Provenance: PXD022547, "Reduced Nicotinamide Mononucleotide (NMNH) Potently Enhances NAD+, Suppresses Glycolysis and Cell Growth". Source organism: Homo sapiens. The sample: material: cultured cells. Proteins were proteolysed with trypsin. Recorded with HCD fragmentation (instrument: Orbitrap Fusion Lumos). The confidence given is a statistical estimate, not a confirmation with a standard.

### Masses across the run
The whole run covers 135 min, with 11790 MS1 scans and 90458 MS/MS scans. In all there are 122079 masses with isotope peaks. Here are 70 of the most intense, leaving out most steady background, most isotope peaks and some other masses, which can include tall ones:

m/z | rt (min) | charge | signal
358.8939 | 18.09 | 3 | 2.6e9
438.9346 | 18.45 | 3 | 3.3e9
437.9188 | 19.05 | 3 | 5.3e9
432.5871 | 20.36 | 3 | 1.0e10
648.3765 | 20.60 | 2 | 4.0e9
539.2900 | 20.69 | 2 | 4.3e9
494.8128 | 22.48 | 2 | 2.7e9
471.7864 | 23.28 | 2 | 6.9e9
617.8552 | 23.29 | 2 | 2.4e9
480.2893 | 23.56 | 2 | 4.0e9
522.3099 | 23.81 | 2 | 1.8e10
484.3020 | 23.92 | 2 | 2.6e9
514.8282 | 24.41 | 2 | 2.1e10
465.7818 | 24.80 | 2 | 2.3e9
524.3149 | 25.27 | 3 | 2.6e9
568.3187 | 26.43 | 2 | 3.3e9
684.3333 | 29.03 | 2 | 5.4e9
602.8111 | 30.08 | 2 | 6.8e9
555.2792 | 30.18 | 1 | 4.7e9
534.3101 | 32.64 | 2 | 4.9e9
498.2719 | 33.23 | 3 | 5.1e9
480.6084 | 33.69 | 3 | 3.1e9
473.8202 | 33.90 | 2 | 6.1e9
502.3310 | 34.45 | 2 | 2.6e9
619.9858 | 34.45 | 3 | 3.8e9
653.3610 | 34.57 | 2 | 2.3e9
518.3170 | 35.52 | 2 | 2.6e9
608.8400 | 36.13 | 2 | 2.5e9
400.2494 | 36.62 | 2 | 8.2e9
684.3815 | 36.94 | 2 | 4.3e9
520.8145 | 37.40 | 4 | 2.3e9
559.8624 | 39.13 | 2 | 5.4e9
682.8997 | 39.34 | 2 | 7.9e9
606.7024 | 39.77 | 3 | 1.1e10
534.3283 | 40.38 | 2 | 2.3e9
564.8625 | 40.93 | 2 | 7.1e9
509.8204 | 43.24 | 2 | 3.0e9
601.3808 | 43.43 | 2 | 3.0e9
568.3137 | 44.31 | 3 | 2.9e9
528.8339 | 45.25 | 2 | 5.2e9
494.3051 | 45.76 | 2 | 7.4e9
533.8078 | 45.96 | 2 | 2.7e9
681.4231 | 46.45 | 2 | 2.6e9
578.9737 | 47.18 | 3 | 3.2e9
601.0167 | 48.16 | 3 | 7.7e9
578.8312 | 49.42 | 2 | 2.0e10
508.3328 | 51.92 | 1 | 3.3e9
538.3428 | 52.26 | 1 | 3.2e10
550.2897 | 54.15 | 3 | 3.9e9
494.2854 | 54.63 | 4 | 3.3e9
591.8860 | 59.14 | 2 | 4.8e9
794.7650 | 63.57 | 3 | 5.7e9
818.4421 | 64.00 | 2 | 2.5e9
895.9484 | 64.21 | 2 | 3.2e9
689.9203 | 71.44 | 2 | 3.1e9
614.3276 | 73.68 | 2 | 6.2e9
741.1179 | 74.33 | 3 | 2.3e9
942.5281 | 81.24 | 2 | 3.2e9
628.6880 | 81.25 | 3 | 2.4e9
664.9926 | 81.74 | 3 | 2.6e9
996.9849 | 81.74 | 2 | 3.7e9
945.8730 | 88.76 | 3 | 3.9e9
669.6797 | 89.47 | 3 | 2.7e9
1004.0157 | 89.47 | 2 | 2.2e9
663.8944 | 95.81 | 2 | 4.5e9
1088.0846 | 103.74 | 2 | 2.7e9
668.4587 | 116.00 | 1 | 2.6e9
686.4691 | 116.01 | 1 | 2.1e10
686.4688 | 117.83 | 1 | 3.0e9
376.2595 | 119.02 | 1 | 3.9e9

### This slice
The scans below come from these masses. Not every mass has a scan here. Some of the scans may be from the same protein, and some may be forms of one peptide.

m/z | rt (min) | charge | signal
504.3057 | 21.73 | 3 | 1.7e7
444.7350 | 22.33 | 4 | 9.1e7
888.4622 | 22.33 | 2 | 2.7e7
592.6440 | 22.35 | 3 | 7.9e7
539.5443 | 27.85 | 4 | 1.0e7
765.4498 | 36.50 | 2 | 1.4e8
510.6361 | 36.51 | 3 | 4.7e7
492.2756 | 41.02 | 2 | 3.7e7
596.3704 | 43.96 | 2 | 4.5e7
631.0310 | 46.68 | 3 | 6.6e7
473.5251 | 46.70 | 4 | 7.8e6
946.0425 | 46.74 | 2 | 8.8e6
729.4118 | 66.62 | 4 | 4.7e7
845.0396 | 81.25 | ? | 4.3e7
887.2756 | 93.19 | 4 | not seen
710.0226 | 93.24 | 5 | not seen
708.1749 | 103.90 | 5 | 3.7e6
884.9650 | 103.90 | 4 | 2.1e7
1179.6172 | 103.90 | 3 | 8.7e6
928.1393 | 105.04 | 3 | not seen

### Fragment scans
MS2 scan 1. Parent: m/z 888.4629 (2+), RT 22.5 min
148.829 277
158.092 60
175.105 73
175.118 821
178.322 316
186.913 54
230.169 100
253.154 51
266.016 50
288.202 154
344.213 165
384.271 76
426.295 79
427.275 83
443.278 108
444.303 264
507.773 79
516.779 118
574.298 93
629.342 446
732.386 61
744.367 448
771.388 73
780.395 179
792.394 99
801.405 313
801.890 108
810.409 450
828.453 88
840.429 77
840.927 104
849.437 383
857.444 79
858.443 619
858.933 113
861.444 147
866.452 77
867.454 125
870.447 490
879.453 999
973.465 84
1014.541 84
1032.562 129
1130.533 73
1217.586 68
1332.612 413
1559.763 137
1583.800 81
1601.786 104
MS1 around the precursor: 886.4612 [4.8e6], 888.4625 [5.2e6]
Possible identities: {"[+229.1629]-NVADDTRSEDLRR": "99%"}
Interpreted peaks:
175.118,y1
444.303,y3
1032.562,y8
516.779,y8++
574.298,y9++
344.213,b1
443.278,b2
629.342,b4
744.367,b5
1217.586,b9
1332.612,b10
1601.786,b12
801.405,b12++
158.092,y1-NH3
427.275,y3-NH3
1014.541,y8-H2O
507.773,y8-H2O++
1130.533,y9-NH3
1583.800,b12-H2O
792.394,b12-H2O++
879.453,prec-H2O++
230.169,tag ion

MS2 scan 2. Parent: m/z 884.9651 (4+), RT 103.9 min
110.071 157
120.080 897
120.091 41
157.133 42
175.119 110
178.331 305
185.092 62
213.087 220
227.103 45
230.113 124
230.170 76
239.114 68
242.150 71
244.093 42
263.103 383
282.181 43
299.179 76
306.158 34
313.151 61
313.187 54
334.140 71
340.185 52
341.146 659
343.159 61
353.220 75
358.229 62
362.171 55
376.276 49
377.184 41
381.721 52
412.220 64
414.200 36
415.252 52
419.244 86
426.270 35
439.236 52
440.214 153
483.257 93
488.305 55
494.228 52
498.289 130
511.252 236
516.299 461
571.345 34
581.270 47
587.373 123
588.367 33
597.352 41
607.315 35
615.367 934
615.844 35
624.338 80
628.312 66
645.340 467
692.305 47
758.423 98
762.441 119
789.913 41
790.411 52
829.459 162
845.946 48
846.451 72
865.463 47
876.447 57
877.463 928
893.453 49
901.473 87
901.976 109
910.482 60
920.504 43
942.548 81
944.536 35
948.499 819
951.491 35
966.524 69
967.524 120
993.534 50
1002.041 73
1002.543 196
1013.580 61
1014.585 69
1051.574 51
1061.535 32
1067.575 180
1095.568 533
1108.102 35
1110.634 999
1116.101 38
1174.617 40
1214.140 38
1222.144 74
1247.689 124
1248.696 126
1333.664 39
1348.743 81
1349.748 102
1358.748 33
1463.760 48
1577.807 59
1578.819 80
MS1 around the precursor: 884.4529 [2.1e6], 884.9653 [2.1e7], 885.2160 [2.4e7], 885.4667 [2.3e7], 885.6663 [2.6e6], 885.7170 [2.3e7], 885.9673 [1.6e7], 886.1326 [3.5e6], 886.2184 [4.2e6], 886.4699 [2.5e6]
Possible identities: {"[+229.1629]-GAGTVFDAFPDQVAIQLNDTHPALAIPELMR": "99%"}
Interpreted peaks:
175.119,y1
306.158,y2
419.244,y3
645.340,y5
758.423,y6
829.459,y7
942.548,y8
1013.580,y9
1110.634,y10
1247.689,y11
1348.743,y12
1463.760,y13
1577.807,y14
845.946,y15++
966.524,y17++
1002.041,y18++
1051.574,y19++
358.229,b2
415.252,b3
516.299,b4
615.367,b5
762.441,b6
877.463,b7
948.499,b8
1095.568,b9
628.312,y5-NH3
615.844,y11-NH3++
901.473,y16-NH3++
993.534,y18-NH3++
498.289,b4-H2O
597.352,b5-H2O
1174.617,b10-H2O
488.305,a4
587.373,a5
920.504,a8
1067.575,a9
185.092,internal PD-CO
213.087,internal PD
227.103,internal PE
230.113,internal AGT
239.114,internal TH
242.150,internal IQ
244.093,internal DQ
263.103,internal FD
282.181,internal PAL
313.187,internal AIQ
334.140,internal FDA
340.185,internal IPE
341.146,internal PDQ
343.159,internal DQV
353.220,internal PALA
362.171,internal VFD
414.200,internal DQVA
426.270,internal AIQL
440.214,internal PDQV
511.252,internal PDQVA
624.338,internal PDQVAI
110.071,imm. H
120.080,imm. F
230.170,tag ion
846.451,y15++ 13C
901.976,y16-NH3++ 13C
1014.585,y9 13C
1248.696,y11 13C
1349.748,y12 13C
1578.819,y14 13C

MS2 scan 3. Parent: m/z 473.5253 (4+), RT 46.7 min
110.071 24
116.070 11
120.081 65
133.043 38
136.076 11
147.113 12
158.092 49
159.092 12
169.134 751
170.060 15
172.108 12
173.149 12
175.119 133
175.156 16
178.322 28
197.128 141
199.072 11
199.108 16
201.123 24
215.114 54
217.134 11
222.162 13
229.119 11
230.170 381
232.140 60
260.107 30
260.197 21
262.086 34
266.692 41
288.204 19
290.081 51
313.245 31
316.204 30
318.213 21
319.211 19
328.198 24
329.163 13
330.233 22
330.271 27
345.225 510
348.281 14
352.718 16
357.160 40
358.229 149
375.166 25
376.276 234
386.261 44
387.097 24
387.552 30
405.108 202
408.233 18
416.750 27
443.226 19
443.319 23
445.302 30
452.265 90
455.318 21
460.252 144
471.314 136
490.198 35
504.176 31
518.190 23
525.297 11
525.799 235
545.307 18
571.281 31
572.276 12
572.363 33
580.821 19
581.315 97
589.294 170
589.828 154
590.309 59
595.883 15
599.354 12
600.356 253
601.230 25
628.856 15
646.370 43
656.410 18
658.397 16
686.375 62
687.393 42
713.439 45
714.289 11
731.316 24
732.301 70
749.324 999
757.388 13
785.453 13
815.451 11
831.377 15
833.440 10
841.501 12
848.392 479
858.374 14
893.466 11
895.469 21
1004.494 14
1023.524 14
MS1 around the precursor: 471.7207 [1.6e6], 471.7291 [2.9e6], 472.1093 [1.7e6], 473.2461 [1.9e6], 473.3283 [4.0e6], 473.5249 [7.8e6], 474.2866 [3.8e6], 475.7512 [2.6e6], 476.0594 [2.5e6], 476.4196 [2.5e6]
Possible identities: {"[+229.1629]-QIEIQFAQGDRK[+229.1629]": "99%"}
Interpreted peaks:
376.276,y1
266.692,y2++
352.718,y4++
416.750,y5++
452.265,y6++
525.799,y7++
589.828,y8++
646.370,y9++
358.229,b1
471.314,b2
600.356,b3
713.439,b4
841.501,b5
687.393,y4-NH3
815.451,y5-NH3
408.233,y5-NH3++
580.821,y8-H2O++
581.315,y8-NH3++
330.233,a1
443.319,a2
572.363,a3
460.252,internal IQFA
120.081,imm. F
230.170,tag ion

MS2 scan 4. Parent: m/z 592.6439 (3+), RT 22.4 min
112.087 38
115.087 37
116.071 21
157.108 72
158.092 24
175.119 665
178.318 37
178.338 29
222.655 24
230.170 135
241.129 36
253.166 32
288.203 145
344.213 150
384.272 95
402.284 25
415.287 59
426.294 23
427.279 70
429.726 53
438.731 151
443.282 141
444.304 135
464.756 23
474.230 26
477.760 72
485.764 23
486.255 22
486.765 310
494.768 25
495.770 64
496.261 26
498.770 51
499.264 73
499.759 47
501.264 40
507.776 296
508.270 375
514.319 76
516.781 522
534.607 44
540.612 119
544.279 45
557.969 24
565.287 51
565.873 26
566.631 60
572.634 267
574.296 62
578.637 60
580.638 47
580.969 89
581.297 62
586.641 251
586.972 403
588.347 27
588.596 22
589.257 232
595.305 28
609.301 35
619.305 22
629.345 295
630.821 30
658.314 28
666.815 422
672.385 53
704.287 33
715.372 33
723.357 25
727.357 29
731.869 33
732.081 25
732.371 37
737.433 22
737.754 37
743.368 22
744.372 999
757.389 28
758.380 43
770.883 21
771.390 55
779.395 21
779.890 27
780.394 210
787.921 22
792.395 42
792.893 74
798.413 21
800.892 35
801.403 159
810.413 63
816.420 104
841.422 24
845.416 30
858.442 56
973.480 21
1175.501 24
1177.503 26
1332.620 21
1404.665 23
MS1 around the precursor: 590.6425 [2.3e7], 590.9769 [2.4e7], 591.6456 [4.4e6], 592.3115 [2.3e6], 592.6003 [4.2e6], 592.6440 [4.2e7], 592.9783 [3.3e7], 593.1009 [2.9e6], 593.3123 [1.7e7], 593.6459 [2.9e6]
Same neutral mass as scan 1, at another charge and at about the same time. The peaks in common include that scan's b4, b5, b10, b12++, y1, y3, y8++ and y9++.
Possible identities: {"[+229.1629]-NVADDTRSEDLRR": "99%"}
Interpreted peaks:
175.119,y1
444.304,y3
222.655,y3++
516.781,y8++
574.296,y9++
344.213,b1
443.282,b2
514.319,b3
629.345,b4
744.372,b5
845.416,b6
501.264,b7++
609.301,b9++
1332.620,b10
666.815,b10++
723.357,b11++
801.403,b12++
157.108,y1-H2O
158.092,y1-NH3
426.294,y3-H2O
427.279,y3-NH3
757.389,y6-H2O
758.380,y6-NH3
507.776,y8-H2O++
508.270,y8-NH3++
565.287,y9-H2O++
792.395,b12-H2O++
792.893,b12-NH3++
415.287,a2
586.641,prec-H2O+++
586.972,prec-NH3+++
474.230,internal TRSE
112.087,imm. R-NH3
230.170,tag ion

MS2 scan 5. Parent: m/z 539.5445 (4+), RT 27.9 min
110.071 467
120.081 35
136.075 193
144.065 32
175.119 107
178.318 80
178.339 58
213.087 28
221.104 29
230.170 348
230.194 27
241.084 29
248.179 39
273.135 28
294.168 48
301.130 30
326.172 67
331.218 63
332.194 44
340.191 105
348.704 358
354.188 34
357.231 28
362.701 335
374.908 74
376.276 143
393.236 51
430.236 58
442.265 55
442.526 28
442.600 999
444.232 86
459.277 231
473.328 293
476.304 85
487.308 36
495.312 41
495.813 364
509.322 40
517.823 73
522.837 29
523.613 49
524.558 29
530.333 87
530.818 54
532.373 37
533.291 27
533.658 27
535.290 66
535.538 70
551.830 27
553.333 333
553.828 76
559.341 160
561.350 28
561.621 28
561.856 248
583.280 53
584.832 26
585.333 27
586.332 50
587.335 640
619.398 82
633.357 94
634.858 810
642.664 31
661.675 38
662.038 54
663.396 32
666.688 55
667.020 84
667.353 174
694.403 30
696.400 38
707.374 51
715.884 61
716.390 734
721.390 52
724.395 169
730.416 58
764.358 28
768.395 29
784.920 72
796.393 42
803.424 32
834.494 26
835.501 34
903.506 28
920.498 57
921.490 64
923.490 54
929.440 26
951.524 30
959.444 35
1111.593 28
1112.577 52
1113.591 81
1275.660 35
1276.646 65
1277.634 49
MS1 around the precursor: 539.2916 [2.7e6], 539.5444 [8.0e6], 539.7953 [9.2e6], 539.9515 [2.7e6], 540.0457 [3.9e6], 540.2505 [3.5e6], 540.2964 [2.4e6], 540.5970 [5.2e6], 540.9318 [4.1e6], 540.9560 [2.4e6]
Possible identities: {"[+229.1629]-TQQHYYDK[+229.1629]C[+57.0215]PK[+229.1629]": "99%"}
Interpreted peaks:
376.276,y1
473.328,y2
633.357,y3
495.813,y4++
634.858,y6++
716.390,y7++
784.920,y8++
523.613,y8+++
331.218,b1
459.277,b2
587.335,b3
724.395,b4
362.701,b4++
444.232,b5++
583.280,b7++
561.621,b9+++
707.374,b4-NH3
354.188,b4-NH3++
559.341,a3
696.400,a4
535.290,prec-NH3++++
273.135,internal HY-CO
301.130,internal HY
796.393,internal YDK[+229.1629]C[+57.0215]
110.071,imm. H
136.075,imm. Y
230.170,tag ion
535.538,prec-NH3++++ 13C

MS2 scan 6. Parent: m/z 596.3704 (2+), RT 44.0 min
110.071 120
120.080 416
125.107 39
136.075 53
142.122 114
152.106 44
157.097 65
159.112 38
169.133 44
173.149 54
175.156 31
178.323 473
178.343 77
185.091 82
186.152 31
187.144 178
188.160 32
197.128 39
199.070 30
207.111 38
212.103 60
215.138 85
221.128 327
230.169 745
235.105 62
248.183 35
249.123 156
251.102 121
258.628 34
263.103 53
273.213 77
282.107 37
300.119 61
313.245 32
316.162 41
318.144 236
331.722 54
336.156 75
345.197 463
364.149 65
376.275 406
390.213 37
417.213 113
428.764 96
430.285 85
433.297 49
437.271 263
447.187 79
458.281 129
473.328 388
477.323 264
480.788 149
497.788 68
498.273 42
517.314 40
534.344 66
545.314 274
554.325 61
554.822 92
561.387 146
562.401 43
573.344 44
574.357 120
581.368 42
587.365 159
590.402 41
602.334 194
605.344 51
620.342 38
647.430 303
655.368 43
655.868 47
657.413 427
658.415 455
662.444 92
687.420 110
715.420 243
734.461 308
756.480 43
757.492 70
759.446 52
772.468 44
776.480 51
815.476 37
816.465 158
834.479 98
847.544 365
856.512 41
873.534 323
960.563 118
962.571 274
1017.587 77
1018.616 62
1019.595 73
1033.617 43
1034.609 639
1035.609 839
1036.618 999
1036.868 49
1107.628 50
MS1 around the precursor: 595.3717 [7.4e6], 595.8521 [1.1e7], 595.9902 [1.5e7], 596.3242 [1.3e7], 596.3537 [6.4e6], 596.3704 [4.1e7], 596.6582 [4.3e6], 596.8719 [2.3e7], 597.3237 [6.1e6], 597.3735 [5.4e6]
Possible identities: {"[+229.1629]-DLSVATK[+229.1629]": "45%", "[+229.1629]-DISVATK[+229.1629]": "45%"}
Interpreted peaks (first sequence):
376.275,y1
477.323,y2
647.430,y4
734.461,y5
847.544,y6
345.197,b1
458.281,b2
545.314,b3
715.420,b5
816.465,b6
430.285,a2
517.314,a3
687.420,a5
587.365,prec-H2O++
230.169,tag ion

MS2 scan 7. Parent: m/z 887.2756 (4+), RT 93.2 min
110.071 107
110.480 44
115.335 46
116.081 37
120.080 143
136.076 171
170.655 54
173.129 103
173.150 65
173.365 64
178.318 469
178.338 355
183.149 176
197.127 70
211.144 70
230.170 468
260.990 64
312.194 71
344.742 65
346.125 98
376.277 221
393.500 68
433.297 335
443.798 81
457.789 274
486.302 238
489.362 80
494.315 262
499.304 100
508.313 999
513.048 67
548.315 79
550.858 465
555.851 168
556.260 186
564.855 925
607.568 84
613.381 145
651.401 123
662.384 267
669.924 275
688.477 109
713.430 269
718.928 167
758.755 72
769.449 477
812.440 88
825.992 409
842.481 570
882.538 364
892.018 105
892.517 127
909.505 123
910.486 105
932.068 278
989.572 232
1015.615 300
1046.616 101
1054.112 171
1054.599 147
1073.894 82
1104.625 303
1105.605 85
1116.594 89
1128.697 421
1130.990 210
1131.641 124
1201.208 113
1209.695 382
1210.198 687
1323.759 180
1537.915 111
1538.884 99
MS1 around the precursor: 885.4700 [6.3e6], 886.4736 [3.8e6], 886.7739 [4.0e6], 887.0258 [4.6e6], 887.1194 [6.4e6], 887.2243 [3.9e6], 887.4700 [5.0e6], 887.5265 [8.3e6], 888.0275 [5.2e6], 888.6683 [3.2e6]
Possible identities: {"[+229.1629]-K[+229.1629]TPETIPLTEDVLITLGK[+229.1629]EEFQK[+229.1629]": "99%"}
Interpreted peaks:
376.277,y1
651.401,y3
909.505,y5
1323.759,y7
662.384,y7++
718.928,y8++
1537.915,y9
769.449,y9++
825.992,y10++
882.538,y11++
932.068,y12++
989.572,y13++
1054.112,y14++
1104.625,y15++
1209.695,y17++
688.477,b2
344.742,b2++
457.789,b4++
1015.615,b5
508.313,b5++
1128.697,b6
564.855,b6++
613.381,b7++
669.924,b8++
842.481,b11++
892.018,b12++
1201.208,y17-NH3++
499.304,b5-H2O++
555.851,b6-H2O++
1046.616,b15-H2O++
183.149,internal IP-CO
211.144,internal IP
312.194,internal TIP
346.125,internal TED
556.260,internal PLTED
120.080,imm. F
230.170,tag ion
892.517,b12++ 13C
1210.198,y17++ 13C

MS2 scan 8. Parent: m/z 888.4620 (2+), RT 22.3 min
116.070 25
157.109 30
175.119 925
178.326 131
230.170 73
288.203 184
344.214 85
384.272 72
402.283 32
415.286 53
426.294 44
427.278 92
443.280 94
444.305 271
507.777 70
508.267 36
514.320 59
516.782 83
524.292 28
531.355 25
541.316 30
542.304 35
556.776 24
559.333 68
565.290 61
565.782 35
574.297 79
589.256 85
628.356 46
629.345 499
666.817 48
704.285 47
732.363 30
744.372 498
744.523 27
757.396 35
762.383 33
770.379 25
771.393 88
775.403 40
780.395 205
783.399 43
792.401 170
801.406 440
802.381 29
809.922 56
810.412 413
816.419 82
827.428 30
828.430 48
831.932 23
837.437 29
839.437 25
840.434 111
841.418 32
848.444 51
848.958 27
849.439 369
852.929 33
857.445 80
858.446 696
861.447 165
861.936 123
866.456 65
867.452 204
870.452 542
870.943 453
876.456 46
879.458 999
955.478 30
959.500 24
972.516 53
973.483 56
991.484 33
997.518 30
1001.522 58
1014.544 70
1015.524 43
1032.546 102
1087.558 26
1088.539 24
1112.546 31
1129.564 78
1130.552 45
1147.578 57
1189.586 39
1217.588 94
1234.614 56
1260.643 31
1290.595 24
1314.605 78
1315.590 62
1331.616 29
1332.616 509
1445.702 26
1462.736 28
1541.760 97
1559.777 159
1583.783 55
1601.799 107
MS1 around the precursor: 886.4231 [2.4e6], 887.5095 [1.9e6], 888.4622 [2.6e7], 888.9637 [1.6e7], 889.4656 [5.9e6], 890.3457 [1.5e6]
Same neutral mass as scan 4, at another charge and at about the same time. The peaks in common include that scan's b5, b10, b10++, b12++, y1, y3, y8++ and y9++.
Possible identities: {"[+229.1629]-NVADDTRSEDLRR": "99%"}
Interpreted peaks:
175.119,y1
444.305,y3
559.333,y4
775.403,y6
1032.546,y8
516.782,y8++
1147.578,y9
574.297,y9++
344.214,b1
443.280,b2
514.320,b3
629.345,b4
744.372,b5
1001.522,b7
1088.539,b8
1217.588,b9
1332.616,b10
666.817,b10++
1445.702,b11
1601.799,b12
801.406,b12++
157.109,y1-H2O
426.294,y3-H2O
427.278,y3-NH3
541.316,y4-H2O
542.304,y4-NH3
757.396,y6-H2O
1014.544,y8-H2O
1015.524,y8-NH3
507.777,y8-H2O++
508.267,y8-NH3++
1129.564,y9-H2O
1130.552,y9-NH3
565.290,y9-H2O++
565.782,y9-NH3++
1314.605,b10-H2O
1315.590,b10-NH3
1583.783,b12-H2O
792.401,b12-H2O++
415.286,a2
879.458,prec-H2O++
230.170,tag ion

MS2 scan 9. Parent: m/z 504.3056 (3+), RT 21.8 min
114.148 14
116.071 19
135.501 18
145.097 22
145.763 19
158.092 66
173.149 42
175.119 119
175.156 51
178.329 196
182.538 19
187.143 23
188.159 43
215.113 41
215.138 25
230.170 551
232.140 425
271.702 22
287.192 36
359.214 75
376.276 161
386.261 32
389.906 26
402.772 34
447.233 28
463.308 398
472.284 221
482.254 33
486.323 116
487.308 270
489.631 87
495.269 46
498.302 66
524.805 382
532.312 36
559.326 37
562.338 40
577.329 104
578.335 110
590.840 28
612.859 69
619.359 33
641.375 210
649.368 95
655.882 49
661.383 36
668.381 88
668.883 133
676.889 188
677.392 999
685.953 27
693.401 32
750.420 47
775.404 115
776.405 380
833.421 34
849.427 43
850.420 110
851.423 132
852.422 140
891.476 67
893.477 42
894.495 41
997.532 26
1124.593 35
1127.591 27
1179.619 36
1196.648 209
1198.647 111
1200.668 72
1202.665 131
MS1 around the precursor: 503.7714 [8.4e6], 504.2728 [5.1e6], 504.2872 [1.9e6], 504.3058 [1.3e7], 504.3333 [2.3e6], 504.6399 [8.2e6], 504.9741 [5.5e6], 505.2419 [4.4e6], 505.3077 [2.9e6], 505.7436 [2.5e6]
Possible identities: {"[+229.1629]-GTSK[+229.1629]TDSK[+229.1629]": "75%", "something else": "25%"}
Interpreted peaks:
376.276,y1
463.308,y2
578.335,y3
562.338,y6++
612.859,y7++
287.192,b1
524.805,b6++
498.302,prec-H2O+++
230.170,tag ion

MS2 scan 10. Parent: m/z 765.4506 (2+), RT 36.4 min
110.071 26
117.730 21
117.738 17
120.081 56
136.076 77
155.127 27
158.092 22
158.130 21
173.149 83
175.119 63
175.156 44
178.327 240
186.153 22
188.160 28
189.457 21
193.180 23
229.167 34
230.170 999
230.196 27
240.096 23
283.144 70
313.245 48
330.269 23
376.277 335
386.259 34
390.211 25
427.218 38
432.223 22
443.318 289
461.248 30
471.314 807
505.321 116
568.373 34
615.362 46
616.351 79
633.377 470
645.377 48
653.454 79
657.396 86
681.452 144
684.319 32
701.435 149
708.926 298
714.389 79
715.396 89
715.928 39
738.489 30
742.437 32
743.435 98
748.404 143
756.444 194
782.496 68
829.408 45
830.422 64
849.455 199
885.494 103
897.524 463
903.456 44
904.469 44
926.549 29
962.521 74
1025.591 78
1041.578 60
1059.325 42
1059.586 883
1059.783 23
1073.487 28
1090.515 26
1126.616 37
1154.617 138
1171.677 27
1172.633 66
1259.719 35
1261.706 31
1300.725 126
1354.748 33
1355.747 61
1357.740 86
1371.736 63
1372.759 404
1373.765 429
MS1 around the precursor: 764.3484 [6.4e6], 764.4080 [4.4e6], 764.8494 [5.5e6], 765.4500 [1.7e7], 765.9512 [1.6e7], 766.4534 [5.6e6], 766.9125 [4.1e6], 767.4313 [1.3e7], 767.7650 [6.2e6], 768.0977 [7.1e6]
Possible identities: {"[+42.0106]-AK[+229.1629]PLTDQEK[+229.1629]": "99%"}
Interpreted peaks:
376.277,y1
505.321,y2
633.377,y3
748.404,y4
849.455,y5
962.521,y6
1059.586,y7
708.926,y8++
471.314,b2
568.373,b3
681.452,b4
782.496,b5
897.524,b6
1025.591,b7
1154.617,b8
615.362,y3-H2O
616.351,y3-NH3
1041.578,y7-H2O
443.318,a2
653.454,a4
756.444,prec-H2O++
427.218,internal PLTD
684.319,internal PLTDQE
230.170,tag ion

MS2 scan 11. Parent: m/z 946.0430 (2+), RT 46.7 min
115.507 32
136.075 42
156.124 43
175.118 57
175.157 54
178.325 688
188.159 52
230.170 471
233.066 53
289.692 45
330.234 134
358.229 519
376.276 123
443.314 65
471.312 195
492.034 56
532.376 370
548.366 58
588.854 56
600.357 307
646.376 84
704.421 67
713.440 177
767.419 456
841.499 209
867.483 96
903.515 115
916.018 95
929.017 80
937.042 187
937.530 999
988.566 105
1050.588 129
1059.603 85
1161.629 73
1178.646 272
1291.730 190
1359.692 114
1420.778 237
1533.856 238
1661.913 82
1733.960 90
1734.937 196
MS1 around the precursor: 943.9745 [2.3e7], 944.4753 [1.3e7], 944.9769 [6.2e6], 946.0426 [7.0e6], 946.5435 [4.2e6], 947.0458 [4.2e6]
The same neutral mass as scan 3, in a different charge state and at about the same time. Recurring here: that scan's b1, b2, b3, b4, b5, y1 and y9++.
Possible identities: {"[+229.1629]-QIEIQFAQGDRK[+229.1629]": "99%"}
Interpreted peaks:
376.276,y1
532.376,y2
704.421,y4
903.515,y6
1050.588,y7
1178.646,y8
1291.730,y9
646.376,y9++
1420.778,y10
1533.856,y11
358.229,b1
471.312,b2
600.357,b3
713.440,b4
841.499,b5
988.566,b6
1059.603,b7
1359.692,b10
1161.629,y8-NH3
330.234,a1
443.314,a2
937.042,prec-H2O++
937.530,prec-NH3++
230.170,tag ion

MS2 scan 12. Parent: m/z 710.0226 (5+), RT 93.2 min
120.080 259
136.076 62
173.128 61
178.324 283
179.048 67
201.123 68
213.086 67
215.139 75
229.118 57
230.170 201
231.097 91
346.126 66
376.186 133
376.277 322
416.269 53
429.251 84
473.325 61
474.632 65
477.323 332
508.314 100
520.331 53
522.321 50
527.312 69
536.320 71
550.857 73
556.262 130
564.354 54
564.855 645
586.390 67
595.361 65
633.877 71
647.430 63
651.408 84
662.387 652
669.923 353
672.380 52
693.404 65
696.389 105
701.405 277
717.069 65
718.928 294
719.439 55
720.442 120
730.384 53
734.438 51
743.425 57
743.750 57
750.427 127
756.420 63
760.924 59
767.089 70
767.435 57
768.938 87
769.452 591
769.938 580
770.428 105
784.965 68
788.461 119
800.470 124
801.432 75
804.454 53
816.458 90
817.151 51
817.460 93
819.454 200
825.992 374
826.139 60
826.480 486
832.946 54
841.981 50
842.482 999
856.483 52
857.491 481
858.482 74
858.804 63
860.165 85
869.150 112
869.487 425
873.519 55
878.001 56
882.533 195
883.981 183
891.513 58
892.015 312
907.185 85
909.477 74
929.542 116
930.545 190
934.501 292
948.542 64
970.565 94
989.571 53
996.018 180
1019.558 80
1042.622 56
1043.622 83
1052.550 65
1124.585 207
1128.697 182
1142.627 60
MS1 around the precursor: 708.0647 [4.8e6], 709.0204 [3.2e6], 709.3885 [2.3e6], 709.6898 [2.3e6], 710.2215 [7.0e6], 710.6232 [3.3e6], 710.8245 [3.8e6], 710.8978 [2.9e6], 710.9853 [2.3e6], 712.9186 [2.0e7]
The same neutral mass as scan 7, at another charge and at about the same time. The peaks in common include that scan's y1, y3, y7++, y8++, y9++, y10++, y11++ and y13++.
Possible identities: {"[+229.1629]-K[+229.1629]TPETIPLTEDVLITLGK[+229.1629]EEFQK[+229.1629]": "99%"}
Interpreted peaks:
376.277,y1
651.408,y3
909.477,y5
633.877,y6++
662.387,y7++
718.928,y8++
769.452,y9++
825.992,y10++
882.533,y11++
989.571,y13++
508.314,b5++
1128.697,b6
564.855,b6++
669.923,b8++
720.442,b9++
784.965,b10++
842.482,b11++
892.015,b12++
948.542,b13++
873.519,y11-H2O++
346.126,internal TED
556.262,internal PLTED
120.080,imm. F
230.170,tag ion
Likely also present: [+229.1629]-SVLGDVGITEVFSDRADLSGITK[+229.1629], 4+, precursor 710.15. Ions: b2 416.269, y2 477.323, y4 647.430, b5 701.405, b6 800.470, b7 857.491

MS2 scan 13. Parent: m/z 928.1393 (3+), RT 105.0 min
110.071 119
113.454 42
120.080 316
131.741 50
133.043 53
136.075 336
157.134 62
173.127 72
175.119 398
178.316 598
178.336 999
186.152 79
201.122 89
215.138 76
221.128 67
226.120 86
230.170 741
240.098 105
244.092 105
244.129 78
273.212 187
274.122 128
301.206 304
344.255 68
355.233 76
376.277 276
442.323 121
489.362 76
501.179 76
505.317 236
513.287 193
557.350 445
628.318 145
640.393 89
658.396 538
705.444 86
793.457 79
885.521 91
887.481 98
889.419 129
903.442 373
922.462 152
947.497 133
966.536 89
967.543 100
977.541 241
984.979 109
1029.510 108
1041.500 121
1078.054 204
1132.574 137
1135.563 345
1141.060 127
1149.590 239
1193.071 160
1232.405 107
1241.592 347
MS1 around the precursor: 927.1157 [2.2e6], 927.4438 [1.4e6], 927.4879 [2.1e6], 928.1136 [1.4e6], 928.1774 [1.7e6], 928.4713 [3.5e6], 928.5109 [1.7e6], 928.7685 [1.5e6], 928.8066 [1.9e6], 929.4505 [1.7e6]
Possible identities: {"[+229.1629]-APN[+0.9840]DFNLRDFNVGDYIQAVLDR": "98%"}
Interpreted peaks:
175.119,y1
977.541,y8
1149.590,y10
947.497,y16++
1078.054,y18++
1135.563,y19++
1193.071,y20++
1241.592,y21++
301.206,b1
513.287,b3
628.318,b4
889.419,b6
903.442,b14++
984.979,b15++
1041.500,b16++
1141.060,b18++
1132.574,y10-NH3
273.212,a1
922.462,prec-NH3+++
120.080,imm. F
136.075,imm. Y
230.170,tag ion

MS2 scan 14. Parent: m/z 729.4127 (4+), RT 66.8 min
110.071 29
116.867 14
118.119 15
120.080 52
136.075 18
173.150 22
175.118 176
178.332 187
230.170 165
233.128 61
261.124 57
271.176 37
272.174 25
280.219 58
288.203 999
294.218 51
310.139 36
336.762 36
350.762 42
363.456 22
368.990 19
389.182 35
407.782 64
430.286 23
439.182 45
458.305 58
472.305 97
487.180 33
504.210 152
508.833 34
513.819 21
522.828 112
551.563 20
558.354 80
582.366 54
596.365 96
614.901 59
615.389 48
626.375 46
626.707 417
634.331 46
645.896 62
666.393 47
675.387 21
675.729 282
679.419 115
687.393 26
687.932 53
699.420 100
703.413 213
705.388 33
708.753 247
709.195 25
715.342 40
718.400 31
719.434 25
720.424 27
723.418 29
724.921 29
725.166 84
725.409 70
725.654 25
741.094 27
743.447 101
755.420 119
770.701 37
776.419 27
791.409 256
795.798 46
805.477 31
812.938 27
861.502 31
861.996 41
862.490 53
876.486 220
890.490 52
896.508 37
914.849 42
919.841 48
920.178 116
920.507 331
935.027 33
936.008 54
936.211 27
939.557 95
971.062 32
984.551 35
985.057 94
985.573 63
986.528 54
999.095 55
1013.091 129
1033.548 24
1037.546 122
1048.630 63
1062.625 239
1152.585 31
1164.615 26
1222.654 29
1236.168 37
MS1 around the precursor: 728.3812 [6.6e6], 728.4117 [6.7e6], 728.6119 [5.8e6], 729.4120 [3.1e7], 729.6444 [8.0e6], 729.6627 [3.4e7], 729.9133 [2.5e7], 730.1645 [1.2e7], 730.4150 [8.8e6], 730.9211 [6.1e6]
Possible identities: {"[+229.1629]-K[+229.1629]INETFVDK[+229.1629]DFVPYQDIR": "99%"}
Interpreted peaks:
175.118,y1
288.203,y2
791.409,y6
1037.546,y8
1152.585,y9
755.420,y10++
812.938,y11++
936.008,y13++
986.528,y14++
1164.615,y17++
294.218,b1++
350.762,b2++
407.782,b3++
472.305,b4++
522.828,b5++
596.365,b6++
645.896,b7++
703.413,b8++
939.557,b10++
626.707,b10+++
1013.091,b11++
675.729,b11+++
1062.625,b12++
708.753,b12+++
876.486,b16+++
271.176,y2-NH3
513.819,b5-H2O++
724.921,prec-H2O++++
725.166,prec-NH3++++
233.128,internal PY-CO
261.124,internal PY
389.182,internal PYQ
504.210,internal PYQD
687.393,internal VDK[+229.1629]D
719.434,internal FVDK[+229.1629]
120.080,imm. F
136.075,imm. Y
230.170,tag ion

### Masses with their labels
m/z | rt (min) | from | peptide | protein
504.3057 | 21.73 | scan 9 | [+229.1629]-GTSK[+229.1629]TDSK[+229.1629] (uncertain) | SRSF10, if the peptide is right
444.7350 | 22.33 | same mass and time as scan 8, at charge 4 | [+229.1629]-NVADDTRSEDLRR | SRSF10
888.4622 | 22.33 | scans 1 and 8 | [+229.1629]-NVADDTRSEDLRR | SRSF10
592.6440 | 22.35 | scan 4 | [+229.1629]-NVADDTRSEDLRR | SRSF10
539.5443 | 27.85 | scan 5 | [+229.1629]-TQQHYYDK[+229.1629]C[+57.0215]PK[+229.1629] | PYGL
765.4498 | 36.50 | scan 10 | [+42.0106]-AK[+229.1629]PLTDQEK[+229.1629] | PYGL
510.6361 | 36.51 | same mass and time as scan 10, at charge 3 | [+42.0106]-AK[+229.1629]PLTDQEK[+229.1629] | PYGL
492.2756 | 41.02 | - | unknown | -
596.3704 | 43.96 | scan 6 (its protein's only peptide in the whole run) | [+229.1629]-DLSVATK[+229.1629] (I or L uncertain) | ANKRD26 (or a close relative) (rests on one peptide)
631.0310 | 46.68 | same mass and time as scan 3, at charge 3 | [+229.1629]-QIEIQFAQGDRK[+229.1629] | SRSF10 (or a close relative)
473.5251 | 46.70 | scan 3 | [+229.1629]-QIEIQFAQGDRK[+229.1629] | SRSF10 (or a close relative)
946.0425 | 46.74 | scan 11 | [+229.1629]-QIEIQFAQGDRK[+229.1629] | SRSF10 (or a close relative)
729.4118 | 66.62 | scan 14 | [+229.1629]-K[+229.1629]INETFVDK[+229.1629]DFVPYQDIR | PPIL4
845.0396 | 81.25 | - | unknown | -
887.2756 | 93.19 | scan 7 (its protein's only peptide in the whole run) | [+229.1629]-K[+229.1629]TPETIPLTEDVLITLGK[+229.1629]EEFQK[+229.1629] | CENPK (rests on one peptide)
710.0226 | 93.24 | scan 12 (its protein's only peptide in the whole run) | [+229.1629]-K[+229.1629]TPETIPLTEDVLITLGK[+229.1629]EEFQK[+229.1629] | CENPK (rests on one peptide)
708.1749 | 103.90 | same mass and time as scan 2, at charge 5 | [+229.1629]-GAGTVFDAFPDQVAIQLNDTHPALAIPELMR | PYGL
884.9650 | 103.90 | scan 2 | [+229.1629]-GAGTVFDAFPDQVAIQLNDTHPALAIPELMR | PYGL
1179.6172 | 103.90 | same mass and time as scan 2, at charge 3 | [+229.1629]-GAGTVFDAFPDQVAIQLNDTHPALAIPELMR | PYGL
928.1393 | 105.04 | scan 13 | [+229.1629]-APN[+0.9840]DFNLRDFNVGDYIQAVLDR | PYGL

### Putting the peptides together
- Scans 1, 3, 4, 8 and 11: 2 peptides of Serine/arginine-rich splicing factor 10 (SRSF10, O75494). These scans cover residues 16-28 and 80-91 of its 262 residues. 1 of the peptides could also come from a close relative. Scan 9 may belong here too.
- Scans 2, 5, 10 and 13: 4 peptides of Glycogen phosphorylase, liver form (PYGL, P06737). These scans cover residues 2-10, 71-81, 249-270 and 322-352 of its 847 residues.